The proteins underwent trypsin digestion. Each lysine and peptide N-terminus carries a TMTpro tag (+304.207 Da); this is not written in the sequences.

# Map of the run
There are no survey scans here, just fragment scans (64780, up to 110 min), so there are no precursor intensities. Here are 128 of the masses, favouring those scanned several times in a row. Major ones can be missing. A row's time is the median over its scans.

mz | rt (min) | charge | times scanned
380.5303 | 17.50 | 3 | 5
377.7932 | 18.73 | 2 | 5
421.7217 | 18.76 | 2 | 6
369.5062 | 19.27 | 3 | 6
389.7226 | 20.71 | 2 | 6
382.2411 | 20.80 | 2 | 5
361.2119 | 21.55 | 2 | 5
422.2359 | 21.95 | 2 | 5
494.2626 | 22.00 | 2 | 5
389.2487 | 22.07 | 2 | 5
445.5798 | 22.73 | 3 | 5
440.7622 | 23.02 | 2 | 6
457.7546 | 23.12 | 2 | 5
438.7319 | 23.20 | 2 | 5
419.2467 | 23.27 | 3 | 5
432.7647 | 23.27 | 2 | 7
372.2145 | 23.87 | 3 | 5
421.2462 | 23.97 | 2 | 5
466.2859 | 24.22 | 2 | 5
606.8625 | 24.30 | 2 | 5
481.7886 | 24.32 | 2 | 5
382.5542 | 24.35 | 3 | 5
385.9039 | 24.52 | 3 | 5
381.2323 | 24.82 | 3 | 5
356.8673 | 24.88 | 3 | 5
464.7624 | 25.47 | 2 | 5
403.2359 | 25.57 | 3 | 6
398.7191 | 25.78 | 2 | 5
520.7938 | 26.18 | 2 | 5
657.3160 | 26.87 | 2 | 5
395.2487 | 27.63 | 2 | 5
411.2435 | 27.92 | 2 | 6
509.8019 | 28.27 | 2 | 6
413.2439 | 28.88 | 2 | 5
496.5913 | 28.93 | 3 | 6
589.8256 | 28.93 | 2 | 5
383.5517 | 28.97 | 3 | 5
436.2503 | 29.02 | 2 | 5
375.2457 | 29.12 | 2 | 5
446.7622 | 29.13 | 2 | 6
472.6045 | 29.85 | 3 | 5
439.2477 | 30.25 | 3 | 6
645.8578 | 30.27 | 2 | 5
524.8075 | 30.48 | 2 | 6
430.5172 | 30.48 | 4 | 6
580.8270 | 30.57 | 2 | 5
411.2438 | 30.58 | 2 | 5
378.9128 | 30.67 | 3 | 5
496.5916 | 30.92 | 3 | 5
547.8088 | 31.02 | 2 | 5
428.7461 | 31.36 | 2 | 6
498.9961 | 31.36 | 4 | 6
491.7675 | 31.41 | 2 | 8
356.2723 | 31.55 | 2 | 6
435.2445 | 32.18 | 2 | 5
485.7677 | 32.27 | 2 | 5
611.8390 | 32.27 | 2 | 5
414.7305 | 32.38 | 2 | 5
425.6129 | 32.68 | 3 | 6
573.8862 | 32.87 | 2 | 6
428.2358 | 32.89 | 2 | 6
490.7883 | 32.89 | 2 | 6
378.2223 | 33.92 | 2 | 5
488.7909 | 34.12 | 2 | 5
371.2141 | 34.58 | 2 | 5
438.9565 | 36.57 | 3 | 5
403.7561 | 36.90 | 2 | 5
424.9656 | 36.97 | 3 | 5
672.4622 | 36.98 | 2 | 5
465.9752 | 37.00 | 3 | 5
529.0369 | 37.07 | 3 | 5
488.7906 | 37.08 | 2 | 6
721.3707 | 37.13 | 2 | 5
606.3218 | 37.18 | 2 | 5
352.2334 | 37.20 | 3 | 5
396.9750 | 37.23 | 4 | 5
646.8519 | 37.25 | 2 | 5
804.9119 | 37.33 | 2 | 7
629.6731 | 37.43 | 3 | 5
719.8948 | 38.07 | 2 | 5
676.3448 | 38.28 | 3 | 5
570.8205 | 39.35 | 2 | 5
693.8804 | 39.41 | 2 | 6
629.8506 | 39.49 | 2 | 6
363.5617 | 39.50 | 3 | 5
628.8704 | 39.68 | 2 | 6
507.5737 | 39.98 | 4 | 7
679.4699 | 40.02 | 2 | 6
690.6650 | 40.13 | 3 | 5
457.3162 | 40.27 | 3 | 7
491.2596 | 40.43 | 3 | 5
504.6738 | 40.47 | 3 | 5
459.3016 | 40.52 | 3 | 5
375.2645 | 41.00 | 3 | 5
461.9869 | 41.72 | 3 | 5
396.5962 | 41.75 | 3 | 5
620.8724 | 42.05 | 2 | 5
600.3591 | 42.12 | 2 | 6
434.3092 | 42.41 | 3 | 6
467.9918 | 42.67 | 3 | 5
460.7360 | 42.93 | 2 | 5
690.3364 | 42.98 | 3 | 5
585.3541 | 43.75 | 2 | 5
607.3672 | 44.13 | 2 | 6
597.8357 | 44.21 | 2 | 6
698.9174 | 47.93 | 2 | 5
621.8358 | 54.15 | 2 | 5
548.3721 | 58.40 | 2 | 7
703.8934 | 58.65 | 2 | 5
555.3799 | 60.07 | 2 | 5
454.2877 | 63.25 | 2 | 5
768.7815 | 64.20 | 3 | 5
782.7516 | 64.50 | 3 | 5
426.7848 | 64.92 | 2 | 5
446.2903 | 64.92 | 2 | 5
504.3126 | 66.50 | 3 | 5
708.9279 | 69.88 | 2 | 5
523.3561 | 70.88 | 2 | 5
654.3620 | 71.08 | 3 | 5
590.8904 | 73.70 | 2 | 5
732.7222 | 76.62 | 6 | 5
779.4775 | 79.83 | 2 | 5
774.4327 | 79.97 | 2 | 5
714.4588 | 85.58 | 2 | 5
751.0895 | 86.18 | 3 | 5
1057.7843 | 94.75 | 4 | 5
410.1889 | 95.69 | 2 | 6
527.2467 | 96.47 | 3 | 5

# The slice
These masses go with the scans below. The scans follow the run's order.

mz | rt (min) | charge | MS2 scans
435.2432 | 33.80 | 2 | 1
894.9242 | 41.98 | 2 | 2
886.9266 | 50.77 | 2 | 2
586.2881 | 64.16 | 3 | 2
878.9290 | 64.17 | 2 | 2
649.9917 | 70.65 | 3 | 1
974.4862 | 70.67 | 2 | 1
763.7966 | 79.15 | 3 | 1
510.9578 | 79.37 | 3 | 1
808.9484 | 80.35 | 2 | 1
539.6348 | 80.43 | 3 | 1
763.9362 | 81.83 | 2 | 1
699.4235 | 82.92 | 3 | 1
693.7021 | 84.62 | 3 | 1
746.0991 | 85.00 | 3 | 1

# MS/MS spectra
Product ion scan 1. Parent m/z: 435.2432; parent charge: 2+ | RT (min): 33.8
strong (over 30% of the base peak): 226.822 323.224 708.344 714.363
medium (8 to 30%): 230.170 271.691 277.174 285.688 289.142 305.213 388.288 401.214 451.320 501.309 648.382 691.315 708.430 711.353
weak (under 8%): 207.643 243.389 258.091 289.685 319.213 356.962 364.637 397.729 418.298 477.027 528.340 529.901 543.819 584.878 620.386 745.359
Potential peptides: none found

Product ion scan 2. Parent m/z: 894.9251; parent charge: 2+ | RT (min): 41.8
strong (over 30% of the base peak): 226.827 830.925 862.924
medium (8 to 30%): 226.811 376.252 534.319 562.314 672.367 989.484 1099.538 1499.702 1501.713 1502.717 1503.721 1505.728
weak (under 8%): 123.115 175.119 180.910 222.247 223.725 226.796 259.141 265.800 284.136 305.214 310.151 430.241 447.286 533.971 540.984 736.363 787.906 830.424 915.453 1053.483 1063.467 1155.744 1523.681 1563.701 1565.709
Potential peptides: {"AADM(+15.99)TGADIEAM(+15.99)TR": "good, 90%"}
Assigned peaks: 175.119 = y_1; 259.141 = y_2-NH3; 305.214 = cleaved tag; 376.252 = b_1; 430.241 = y_4-CH4SO; 447.286 = b_2; 534.319 = a_3; 562.314 = b_3; 672.367 = y_6-CH4SO; 736.363 = y_6; 862.924 = precursor-CH4SO++; 915.453 = y_9-CH4SO; 989.484 = b_8-CH4SO; 1053.483 = b_8; 1063.467 = y_10-NH3

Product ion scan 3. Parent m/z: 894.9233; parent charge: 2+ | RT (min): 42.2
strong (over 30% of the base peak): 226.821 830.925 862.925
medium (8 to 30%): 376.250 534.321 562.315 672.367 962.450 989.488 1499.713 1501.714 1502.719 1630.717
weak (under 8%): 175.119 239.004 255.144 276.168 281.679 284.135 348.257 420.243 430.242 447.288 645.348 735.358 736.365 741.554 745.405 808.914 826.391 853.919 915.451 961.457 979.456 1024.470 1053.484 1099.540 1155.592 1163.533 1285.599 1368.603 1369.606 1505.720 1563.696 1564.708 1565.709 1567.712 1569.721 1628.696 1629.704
The same precursor as scan 2 and at about the same time. Shared peaks include scan 2's b_1, b_2, b_3, b_8, y_1 and y_6.
Potential peptides: {"AADM(+15.99)TGADIEAM(+15.99)TR": "good, 90%"}
Assigned peaks: 175.119 = y_1; 276.168 = y_2; 348.257 = a_1; 376.250 = b_1; 430.242 = y_4-CH4SO; 447.288 = b_2; 534.321 = a_3; 562.315 = b_3; 645.348 = b_4-CH4SO; 672.367 = y_6-CH4SO; 736.365 = y_6; 862.925 = precursor-CH4SO++; 915.451 = y_9-CH4SO; 979.456 = y_9; 989.488 = b_8-CH4SO; 1053.484 = b_8; 1163.533 = y_11-CH4SO

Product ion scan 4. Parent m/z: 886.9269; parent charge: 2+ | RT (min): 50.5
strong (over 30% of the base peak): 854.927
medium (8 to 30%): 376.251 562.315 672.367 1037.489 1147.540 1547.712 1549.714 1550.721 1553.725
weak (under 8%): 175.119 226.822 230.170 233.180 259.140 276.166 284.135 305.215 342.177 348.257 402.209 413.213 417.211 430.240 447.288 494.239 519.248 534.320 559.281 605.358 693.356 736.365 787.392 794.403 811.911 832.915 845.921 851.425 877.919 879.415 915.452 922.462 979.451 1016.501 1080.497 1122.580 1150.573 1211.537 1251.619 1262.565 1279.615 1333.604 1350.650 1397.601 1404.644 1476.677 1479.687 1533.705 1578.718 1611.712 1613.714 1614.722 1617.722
Relative to scan 3, the neutral mass is about 15.99 Da lighter. The peaks in common include that scan's b_1, b_2, b_3, y_1, y_2, y_6 and y_9. Moved by the same mass: scan 3's b_8 to 1037.489.
Potential peptides: {"AADMTGADIEAM(+15.99)TR": "firm, 99%"}
Assigned peaks: 175.119 = y_1; 259.140 = y_2-NH3; 276.166 = y_2; 305.215 = cleaved tag; 348.257 = a_1; 376.251 = b_1; 430.240 = y_4-CH4SO; 447.288 = b_2; 494.239 = y_4; 534.320 = a_3; 559.281 = y_5-CH4SO; 562.315 = b_3; 672.367 = y_6-CH4SO; 693.356 = b_4; 736.365 = y_6; 787.392 = y_7-CH4SO; 794.403 = b_5; 851.425 = b_6; 854.927 = precursor-CH4SO++; 877.919 = precursor-H2O++; 915.452 = y_9-CH4SO; 922.462 = b_7; 979.451 = y_9; 1016.501 = y_10-CH4SO; 1037.489 = b_8; 1080.497 = y_10; 1122.580 = a_9; 1147.540 = y_11-CH4SO; 1150.573 = b_9; 1211.537 = y_11; 1251.619 = a_10; 1262.565 = y_12-CH4SO; 1279.615 = b_10; 1333.604 = y_13-CH4SO; 1350.650 = b_11; 1397.601 = y_13; 1479.687 = b_12-H2O

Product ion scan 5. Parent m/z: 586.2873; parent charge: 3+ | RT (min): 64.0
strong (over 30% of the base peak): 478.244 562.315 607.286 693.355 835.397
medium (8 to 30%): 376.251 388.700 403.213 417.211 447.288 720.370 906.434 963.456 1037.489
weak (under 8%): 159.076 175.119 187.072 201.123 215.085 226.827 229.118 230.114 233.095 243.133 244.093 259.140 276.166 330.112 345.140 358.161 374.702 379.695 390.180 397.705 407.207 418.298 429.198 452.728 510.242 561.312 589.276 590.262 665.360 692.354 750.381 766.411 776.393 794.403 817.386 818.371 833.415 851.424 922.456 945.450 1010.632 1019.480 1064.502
Compared with scan 4, the neutral mass is about 16.00 Da lighter. Recurring here: scan 4's b_3, b_4, b_5, b_6, b_7, b_8, y_1 and y_2. Moved by the same mass: that scan's y_4 to 478.244, y_6 to 720.370, y_9 to 963.456, y_10 to 1064.502.
Potential peptides: {"AADMTGADIEAMTR": "firm, 99%"}
Assigned peaks: 159.076 = int(TG); 175.119 = y_1; 187.072 = int(AD); 201.123 = int(DI-CO); 215.085 = int(MT-H2O); 229.118 = int(DI); 230.114 = int(TGA); 233.095 = int(MT); 243.133 = int(IE); 244.093 = int(GAD); 259.140 = y_2-NH3; 276.166 = y_2; 345.140 = int(TGAD); 358.161 = int(DIE); 376.251 = b_1; 390.180 = y_3-NH3; 407.207 = y_3; 429.198 = int(ADIE); 447.288 = b_2; 478.244 = y_4; 562.315 = b_3; 589.276 = y_5-H2O; 590.262 = y_5-NH3; 607.286 = y_5; 665.360 = a_4; 693.355 = b_4; 720.370 = y_6; 766.411 = a_5; 776.393 = b_5-H2O; 794.403 = b_5; 817.386 = y_7-H2O; 818.371 = y_7-NH3; 833.415 = b_6-H2O; 835.397 = y_7; 851.424 = b_6; 906.434 = y_8; 922.456 = b_7; 945.450 = y_9-H2O; 963.456 = y_9; 1019.480 = b_8-H2O; 1037.489 = b_8; 1064.502 = y_10

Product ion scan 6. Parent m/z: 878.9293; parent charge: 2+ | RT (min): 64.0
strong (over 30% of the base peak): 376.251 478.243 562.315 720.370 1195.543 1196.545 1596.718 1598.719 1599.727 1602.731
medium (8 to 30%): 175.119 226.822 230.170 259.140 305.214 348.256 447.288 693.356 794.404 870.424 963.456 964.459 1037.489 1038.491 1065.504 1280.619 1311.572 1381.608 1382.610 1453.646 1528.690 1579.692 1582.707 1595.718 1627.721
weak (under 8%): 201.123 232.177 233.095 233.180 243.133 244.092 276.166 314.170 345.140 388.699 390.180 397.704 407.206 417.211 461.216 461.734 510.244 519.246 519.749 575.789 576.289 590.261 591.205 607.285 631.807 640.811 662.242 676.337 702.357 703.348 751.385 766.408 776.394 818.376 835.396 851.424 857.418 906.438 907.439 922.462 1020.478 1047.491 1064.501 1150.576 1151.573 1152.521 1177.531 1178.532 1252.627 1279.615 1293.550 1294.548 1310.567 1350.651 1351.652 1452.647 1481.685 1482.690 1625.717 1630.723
The same neutral mass as scan 5, at another charge and at about the same time. Shared peaks include scan 5's y_3, y_4, y_5, y_6, y_7, y_8, y_9 and y_10.
Potential peptides: {"AADMTGADIEAMTR": "firm, 99%"}
Assigned peaks: 175.119 = y_1; 244.092 = int(GAD); 259.140 = y_2-NH3; 276.166 = y_2; 305.214 = cleaved tag; 314.170 = int(IEA); 345.140 = int(TGAD); 348.256 = a_1; 376.251 = b_1; 390.180 = y_3-NH3; 407.206 = y_3; 447.288 = b_2; 461.216 = y_4-NH3; 478.243 = y_4; 562.315 = b_3; 590.261 = y_5-NH3; 607.285 = y_5; 693.356 = b_4; 702.357 = y_6-H2O; 703.348 = y_6-NH3; 720.370 = y_6; 766.408 = a_5; 776.394 = b_5-H2O; 794.404 = b_5; 818.376 = y_7-NH3; 835.396 = y_7; 851.424 = b_6; 870.424 = precursor-NH3++; 906.438 = y_8; 922.462 = b_7; 963.456 = y_9; 964.459 = y_9 iso1; 1037.489 = b_8; 1038.491 = b_8 iso1; 1064.501 = y_10; 1150.576 = b_9; 1151.573 = b_9 iso1; 1177.531 = y_11-H2O; 1178.532 = y_11-H2O iso1; 1195.543 = y_11; 1279.615 = b_10; 1293.550 = y_12-NH3; 1294.548 = y_12-NH3 iso1; 1310.567 = y_12; 1350.651 = b_11; 1381.608 = y_13; 1481.685 = b_12; 1482.690 = b_12 iso1

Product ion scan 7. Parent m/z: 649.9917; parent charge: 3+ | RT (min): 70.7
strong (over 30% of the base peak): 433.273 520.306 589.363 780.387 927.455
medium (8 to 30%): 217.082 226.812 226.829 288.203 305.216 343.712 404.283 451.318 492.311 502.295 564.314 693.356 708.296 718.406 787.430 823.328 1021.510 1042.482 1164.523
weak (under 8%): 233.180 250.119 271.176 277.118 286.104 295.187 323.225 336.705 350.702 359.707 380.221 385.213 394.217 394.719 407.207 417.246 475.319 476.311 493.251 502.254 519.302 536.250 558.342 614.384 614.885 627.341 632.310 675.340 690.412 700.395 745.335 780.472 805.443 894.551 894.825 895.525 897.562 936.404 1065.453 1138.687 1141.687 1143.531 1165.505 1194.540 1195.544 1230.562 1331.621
Potential peptides: {"QSPTSTDFSEFELR": "firm, 99%"}
Assigned peaks: 217.082 = int(TD); 271.176 = y_2-NH3; 277.118 = int(EF); 288.203 = y_2; 305.216 = cleaved tag; 417.246 = y_3; 433.273 = b_1; 492.311 = a_2; 502.295 = b_2-H2O; 520.306 = b_2; 564.314 = y_4; 589.363 = a_3; 675.340 = y_5-H2O; 690.412 = a_4; 693.356 = y_5; 700.395 = b_4-H2O; 718.406 = b_4; 780.387 = y_6; 787.430 = b_5-H2O; 805.443 = b_5; 927.455 = y_7; 1021.510 = b_7; 1042.482 = y_8; 1143.531 = y_9; 1230.562 = y_10; 1331.621 = y_11
Probably mixed in: VANPVVELDGDEMTR (3+), giving 407.207 = y_3; 475.319 = b_2; 536.250 = y_4; 708.296 = y_6; 823.328 = y_7; 936.404 = y_8; 1065.453 = y_9; 1164.523 = y_10

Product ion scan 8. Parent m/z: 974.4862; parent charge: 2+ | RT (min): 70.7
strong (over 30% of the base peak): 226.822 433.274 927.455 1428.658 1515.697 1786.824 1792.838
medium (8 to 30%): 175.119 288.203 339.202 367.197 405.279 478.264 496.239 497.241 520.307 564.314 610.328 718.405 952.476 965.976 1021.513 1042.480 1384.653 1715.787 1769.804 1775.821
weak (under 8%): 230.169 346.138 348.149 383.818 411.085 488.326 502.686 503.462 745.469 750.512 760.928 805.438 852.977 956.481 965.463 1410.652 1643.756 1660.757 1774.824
The same neutral mass as scan 7, in a different charge state and at about the same time. Recurring here: that scan's b_2, b_4, b_5, b_7, y_2, y_4, y_7 and y_8.
Potential peptides: {"QSPTSTDFSEFELR": "firm, 99%"}
Assigned peaks: 175.119 = y_1; 288.203 = y_2; 405.279 = a_1; 433.274 = b_1; 520.307 = b_2; 564.314 = y_4; 718.405 = b_4; 805.438 = b_5; 927.455 = y_7; 965.976 = precursor-NH3++; 1021.513 = b_7; 1042.480 = y_8; 1384.653 = b_10; 1410.652 = y_12-H2O; 1428.658 = y_12; 1515.697 = y_13; 1643.756 = b_12-NH3; 1660.757 = b_12

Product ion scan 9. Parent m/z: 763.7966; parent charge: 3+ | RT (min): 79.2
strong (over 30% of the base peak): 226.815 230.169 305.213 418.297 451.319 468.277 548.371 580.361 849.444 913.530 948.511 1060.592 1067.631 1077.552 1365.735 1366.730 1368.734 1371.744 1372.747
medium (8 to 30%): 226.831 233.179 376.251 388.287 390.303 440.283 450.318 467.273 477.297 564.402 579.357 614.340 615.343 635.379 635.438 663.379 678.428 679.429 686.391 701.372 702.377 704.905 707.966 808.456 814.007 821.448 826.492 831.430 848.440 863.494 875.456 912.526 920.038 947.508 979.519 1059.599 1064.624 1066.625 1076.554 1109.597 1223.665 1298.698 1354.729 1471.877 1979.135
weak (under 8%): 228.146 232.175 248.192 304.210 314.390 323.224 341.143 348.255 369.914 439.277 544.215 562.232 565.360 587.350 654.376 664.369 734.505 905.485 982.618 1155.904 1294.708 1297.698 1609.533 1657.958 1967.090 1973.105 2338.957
Potential peptides: {"ATWPDKTFVALK": "firm, 99%"}
Assigned peaks: 305.213 = cleaved tag; 348.255 = a_1; 376.251 = b_1; 451.319 = y_1; 477.297 = b_2; 564.402 = y_2; 635.379 = a_3; 635.438 = y_3; 654.376 = b_6++; 663.379 = b_3; 704.905 = b_7++; 707.966 = y_7++; 734.505 = y_4; 814.007 = y_9++; 863.494 = b_10++; 875.456 = b_5; 920.038 = b_11++; 982.618 = y_6
Probably mixed in: YFSFVEK (2+), giving 580.361 = y_2; 615.343 = b_2; 679.429 = y_3; 702.377 = b_3; 826.492 = y_4; 849.444 = b_4; 913.530 = y_5; 948.511 = b_5; 1060.592 = y_6; 1077.552 = b_6

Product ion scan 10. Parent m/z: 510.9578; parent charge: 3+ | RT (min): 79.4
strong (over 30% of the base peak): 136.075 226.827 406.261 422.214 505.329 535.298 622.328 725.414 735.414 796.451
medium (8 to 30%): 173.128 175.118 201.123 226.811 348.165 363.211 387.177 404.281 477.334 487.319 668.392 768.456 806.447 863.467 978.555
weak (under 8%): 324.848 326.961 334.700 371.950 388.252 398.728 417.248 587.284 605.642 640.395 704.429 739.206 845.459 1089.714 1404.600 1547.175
Potential peptides: {"TVYGALSLGW(+3.99)R": "good, 90%"}
Assigned peaks: 136.075 = Imm-Y; 173.128 = int(LS-CO); 175.118 = y_1; 201.123 = int(LS); 348.165 = y_2-NH3; 406.261 = b_1; 422.214 = y_3; 477.334 = a_2; 487.319 = b_2-H2O; 505.329 = b_2; 535.298 = y_4; 622.328 = y_5; 640.395 = a_3; 668.392 = b_3; 725.414 = b_4; 735.414 = y_6; 768.456 = a_5; 796.451 = b_5; 806.447 = y_7; 845.459 = y_8-H2O; 863.467 = y_8; 978.555 = b_7-H2O

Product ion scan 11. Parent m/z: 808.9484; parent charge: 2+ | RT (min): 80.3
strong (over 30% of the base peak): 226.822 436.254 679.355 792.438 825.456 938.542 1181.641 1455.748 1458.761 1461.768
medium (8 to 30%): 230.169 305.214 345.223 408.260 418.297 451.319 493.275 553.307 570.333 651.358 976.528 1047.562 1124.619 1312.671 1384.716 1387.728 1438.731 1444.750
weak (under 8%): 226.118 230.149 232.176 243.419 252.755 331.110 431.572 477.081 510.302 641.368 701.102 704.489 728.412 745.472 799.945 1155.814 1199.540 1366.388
Potential peptides: {"MGWLPSAPQLGR": "firm, 99%"}
Assigned peaks: 226.118 = int(PQ); 305.214 = cleaved tag; 345.223 = y_3; 408.260 = a_1; 436.254 = b_1; 493.275 = b_2; 553.307 = y_5-NH3; 570.333 = y_5; 641.368 = y_6; 651.358 = a_3; 679.355 = b_3; 792.438 = b_4; 799.945 = precursor-H2O++; 825.456 = y_8; 938.542 = y_9; 976.528 = b_6; 1047.562 = b_7; 1124.619 = y_10; 1181.641 = y_11

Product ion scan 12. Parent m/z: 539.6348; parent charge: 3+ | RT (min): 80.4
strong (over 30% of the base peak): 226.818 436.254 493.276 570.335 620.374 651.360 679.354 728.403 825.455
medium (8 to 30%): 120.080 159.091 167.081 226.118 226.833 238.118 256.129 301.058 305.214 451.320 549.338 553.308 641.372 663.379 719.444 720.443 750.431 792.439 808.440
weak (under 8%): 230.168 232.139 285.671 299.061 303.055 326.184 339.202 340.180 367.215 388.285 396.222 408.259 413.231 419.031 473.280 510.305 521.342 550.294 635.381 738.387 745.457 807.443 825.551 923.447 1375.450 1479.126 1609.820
The same neutral mass as scan 11, at another charge and at about the same time. The peaks in common include scan 11's b_1, b_2, b_3, b_4, y_5, y_6 and y_8.
Potential peptides: {"MGWLPSAPQLGR": "firm, 99%"}
Assigned peaks: 159.091 = Imm-W; 226.118 = int(PQ); 232.139 = y_2; 238.118 = int(PSA-H2O); 256.129 = int(PSA); 285.671 = y_5++; 305.214 = cleaved tag; 339.202 = int(PQL); 396.222 = int(PQLG); 408.259 = a_1; 413.231 = y_8++; 436.254 = b_1; 473.280 = y_4; 493.276 = b_2; 553.308 = y_5-NH3; 570.335 = y_5; 641.372 = y_6; 651.360 = a_3; 679.354 = b_3; 728.403 = y_7; 792.439 = b_4; 807.443 = y_8-H2O; 825.455 = y_8

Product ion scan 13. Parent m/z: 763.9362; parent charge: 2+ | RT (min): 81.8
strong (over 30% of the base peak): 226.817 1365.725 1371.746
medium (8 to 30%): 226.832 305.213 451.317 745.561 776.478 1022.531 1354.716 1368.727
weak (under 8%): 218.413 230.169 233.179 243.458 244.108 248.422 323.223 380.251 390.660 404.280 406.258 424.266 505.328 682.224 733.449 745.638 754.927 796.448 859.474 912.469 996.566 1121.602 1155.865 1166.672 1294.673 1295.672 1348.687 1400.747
Compared with scan 10, the neutral mass is about 3.99 Da lighter. Recurring here: scan 10's b_1, b_2 and b_5. Shifted by that mass: scan 10's y_8 to 859.474.
Potential peptides: {"TVYGALSLGWR": "good, 90%"}
Assigned peaks: 305.213 = cleaved tag; 406.258 = b_1; 505.328 = b_2; 754.927 = precursor-H2O++; 796.448 = b_5; 859.474 = y_8; 996.566 = b_7; 1022.531 = y_9; 1121.602 = y_10; 1166.672 = b_9

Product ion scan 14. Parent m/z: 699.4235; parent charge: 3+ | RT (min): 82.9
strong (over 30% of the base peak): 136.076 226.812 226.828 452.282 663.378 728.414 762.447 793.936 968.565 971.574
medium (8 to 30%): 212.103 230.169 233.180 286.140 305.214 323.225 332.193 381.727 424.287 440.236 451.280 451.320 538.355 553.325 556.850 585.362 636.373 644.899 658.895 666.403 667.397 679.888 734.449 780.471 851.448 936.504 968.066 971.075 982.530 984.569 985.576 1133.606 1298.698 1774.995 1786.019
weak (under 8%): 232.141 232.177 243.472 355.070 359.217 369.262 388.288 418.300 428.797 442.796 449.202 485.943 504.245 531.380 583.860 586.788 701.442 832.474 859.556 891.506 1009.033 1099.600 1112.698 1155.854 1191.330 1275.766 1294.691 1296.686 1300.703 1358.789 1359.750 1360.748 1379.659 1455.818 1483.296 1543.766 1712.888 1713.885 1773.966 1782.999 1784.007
Potential peptides: {"KFLDGFLESK": "good, 90%"}
Assigned peaks: 305.214 = cleaved tag; 369.262 = b_1++; 442.796 = b_2++; 451.320 = y_1; 538.355 = y_2; 556.850 = b_4++; 585.362 = b_5++; 658.895 = b_6++; 667.397 = y_3; 780.471 = y_4; 984.569 = y_6; 985.576 = y_6 iso1; 1099.600 = y_7; 1112.698 = b_4; 1359.750 = y_9

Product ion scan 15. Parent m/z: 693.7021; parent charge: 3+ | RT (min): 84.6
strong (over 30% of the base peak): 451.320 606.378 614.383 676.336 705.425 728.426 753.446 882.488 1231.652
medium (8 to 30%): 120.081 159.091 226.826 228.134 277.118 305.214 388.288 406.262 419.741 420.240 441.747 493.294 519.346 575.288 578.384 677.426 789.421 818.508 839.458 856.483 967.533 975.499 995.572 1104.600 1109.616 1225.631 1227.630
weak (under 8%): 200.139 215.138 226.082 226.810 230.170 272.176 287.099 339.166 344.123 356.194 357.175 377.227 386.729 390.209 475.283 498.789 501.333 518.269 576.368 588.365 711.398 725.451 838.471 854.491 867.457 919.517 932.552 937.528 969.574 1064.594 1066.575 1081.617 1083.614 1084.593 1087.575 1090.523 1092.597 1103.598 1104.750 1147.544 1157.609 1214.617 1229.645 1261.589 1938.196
Potential peptides: {"TLWINGDWITGQGASR": "firm, 99%"}
Assigned peaks: 159.091 = Imm-W; 287.099 = int(NGD); 305.214 = cleaved tag; 390.209 = y_4; 406.262 = b_1; 501.333 = b_2-H2O; 518.269 = y_5; 519.346 = b_2; 575.288 = y_6; 676.336 = y_7; 677.426 = a_3; 705.425 = b_3; 789.421 = y_8; 818.508 = b_4; 932.552 = b_5; 975.499 = y_9; 1087.575 = b_7-NH3; 1090.523 = y_10; 1104.600 = b_7; 1147.544 = y_11; 1261.589 = y_12
Probably mixed in: TSLFELNIQNYK (3+), giving 451.320 = y_1; 493.294 = b_2; 606.378 = b_3; 614.383 = y_2; 728.426 = y_3; 753.446 = b_4; 856.483 = y_4; 882.488 = b_5; 969.574 = y_5; 995.572 = b_6; 1083.614 = y_6; 1109.616 = b_7

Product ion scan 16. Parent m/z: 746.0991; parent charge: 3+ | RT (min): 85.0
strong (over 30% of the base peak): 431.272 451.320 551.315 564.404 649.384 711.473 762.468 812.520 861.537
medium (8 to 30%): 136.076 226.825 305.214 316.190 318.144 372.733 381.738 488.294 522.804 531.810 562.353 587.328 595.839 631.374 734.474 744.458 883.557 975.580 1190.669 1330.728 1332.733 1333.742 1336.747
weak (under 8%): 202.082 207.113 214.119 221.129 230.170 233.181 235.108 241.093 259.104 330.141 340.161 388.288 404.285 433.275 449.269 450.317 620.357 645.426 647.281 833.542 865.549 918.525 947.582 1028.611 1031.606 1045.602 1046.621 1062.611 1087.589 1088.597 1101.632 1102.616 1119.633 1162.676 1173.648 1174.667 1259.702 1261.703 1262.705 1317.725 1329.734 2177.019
Potential peptides: {"GSLSIVNSGAYATFLK": "firm, 99%"}
Assigned peaks: 136.076 = Imm-Y; 202.082 = int(NS); 207.113 = int(AY-CO); 214.119 = int(VN); 235.108 = int(AY); 241.093 = int(NSG-H2O); 259.104 = int(NSG); 305.214 = cleaved tag; 330.141 = int(NSGA); 433.275 = y_5-H2O++; 449.269 = b_2; 451.320 = y_1; 562.353 = b_3; 564.404 = y_2; 631.374 = b_4-H2O; 649.384 = b_4; 711.473 = y_3; 734.474 = a_5; 744.458 = b_5-H2O; 762.468 = b_5; 812.520 = y_4; 833.542 = a_6; 861.537 = b_6; 865.549 = y_5-H2O; 883.557 = y_5; 947.582 = a_7; 975.580 = b_7; 1028.611 = y_6-H2O; 1046.621 = y_6; 1062.611 = b_8; 1101.632 = b_9-H2O; 1102.616 = b_9-NH3; 1119.633 = b_9; 1162.676 = a_10; 1173.648 = b_10-NH3; 1190.669 = b_10; 1261.703 = y_9

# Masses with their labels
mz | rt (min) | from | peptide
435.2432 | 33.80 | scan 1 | no label
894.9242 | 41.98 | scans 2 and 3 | AADM(+15.99)TGADIEAM(+15.99)TR
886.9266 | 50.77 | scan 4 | AADMTGADIEAM(+15.99)TR
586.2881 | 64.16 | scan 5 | AADMTGADIEAMTR
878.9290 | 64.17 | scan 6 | AADMTGADIEAMTR
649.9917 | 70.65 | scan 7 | QSPTSTDFSEFELR
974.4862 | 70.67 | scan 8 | QSPTSTDFSEFELR
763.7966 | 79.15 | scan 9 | ATWPDKTFVALK
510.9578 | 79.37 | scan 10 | TVYGALSLGW(+3.99)R
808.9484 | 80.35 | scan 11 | MGWLPSAPQLGR
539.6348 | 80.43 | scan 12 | MGWLPSAPQLGR
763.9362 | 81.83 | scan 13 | TVYGALSLGWR
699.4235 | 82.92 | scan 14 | KFLDGFLESK
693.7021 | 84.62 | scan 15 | TLWINGDWITGQGASR
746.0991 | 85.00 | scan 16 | GSLSIVNSGAYATFLK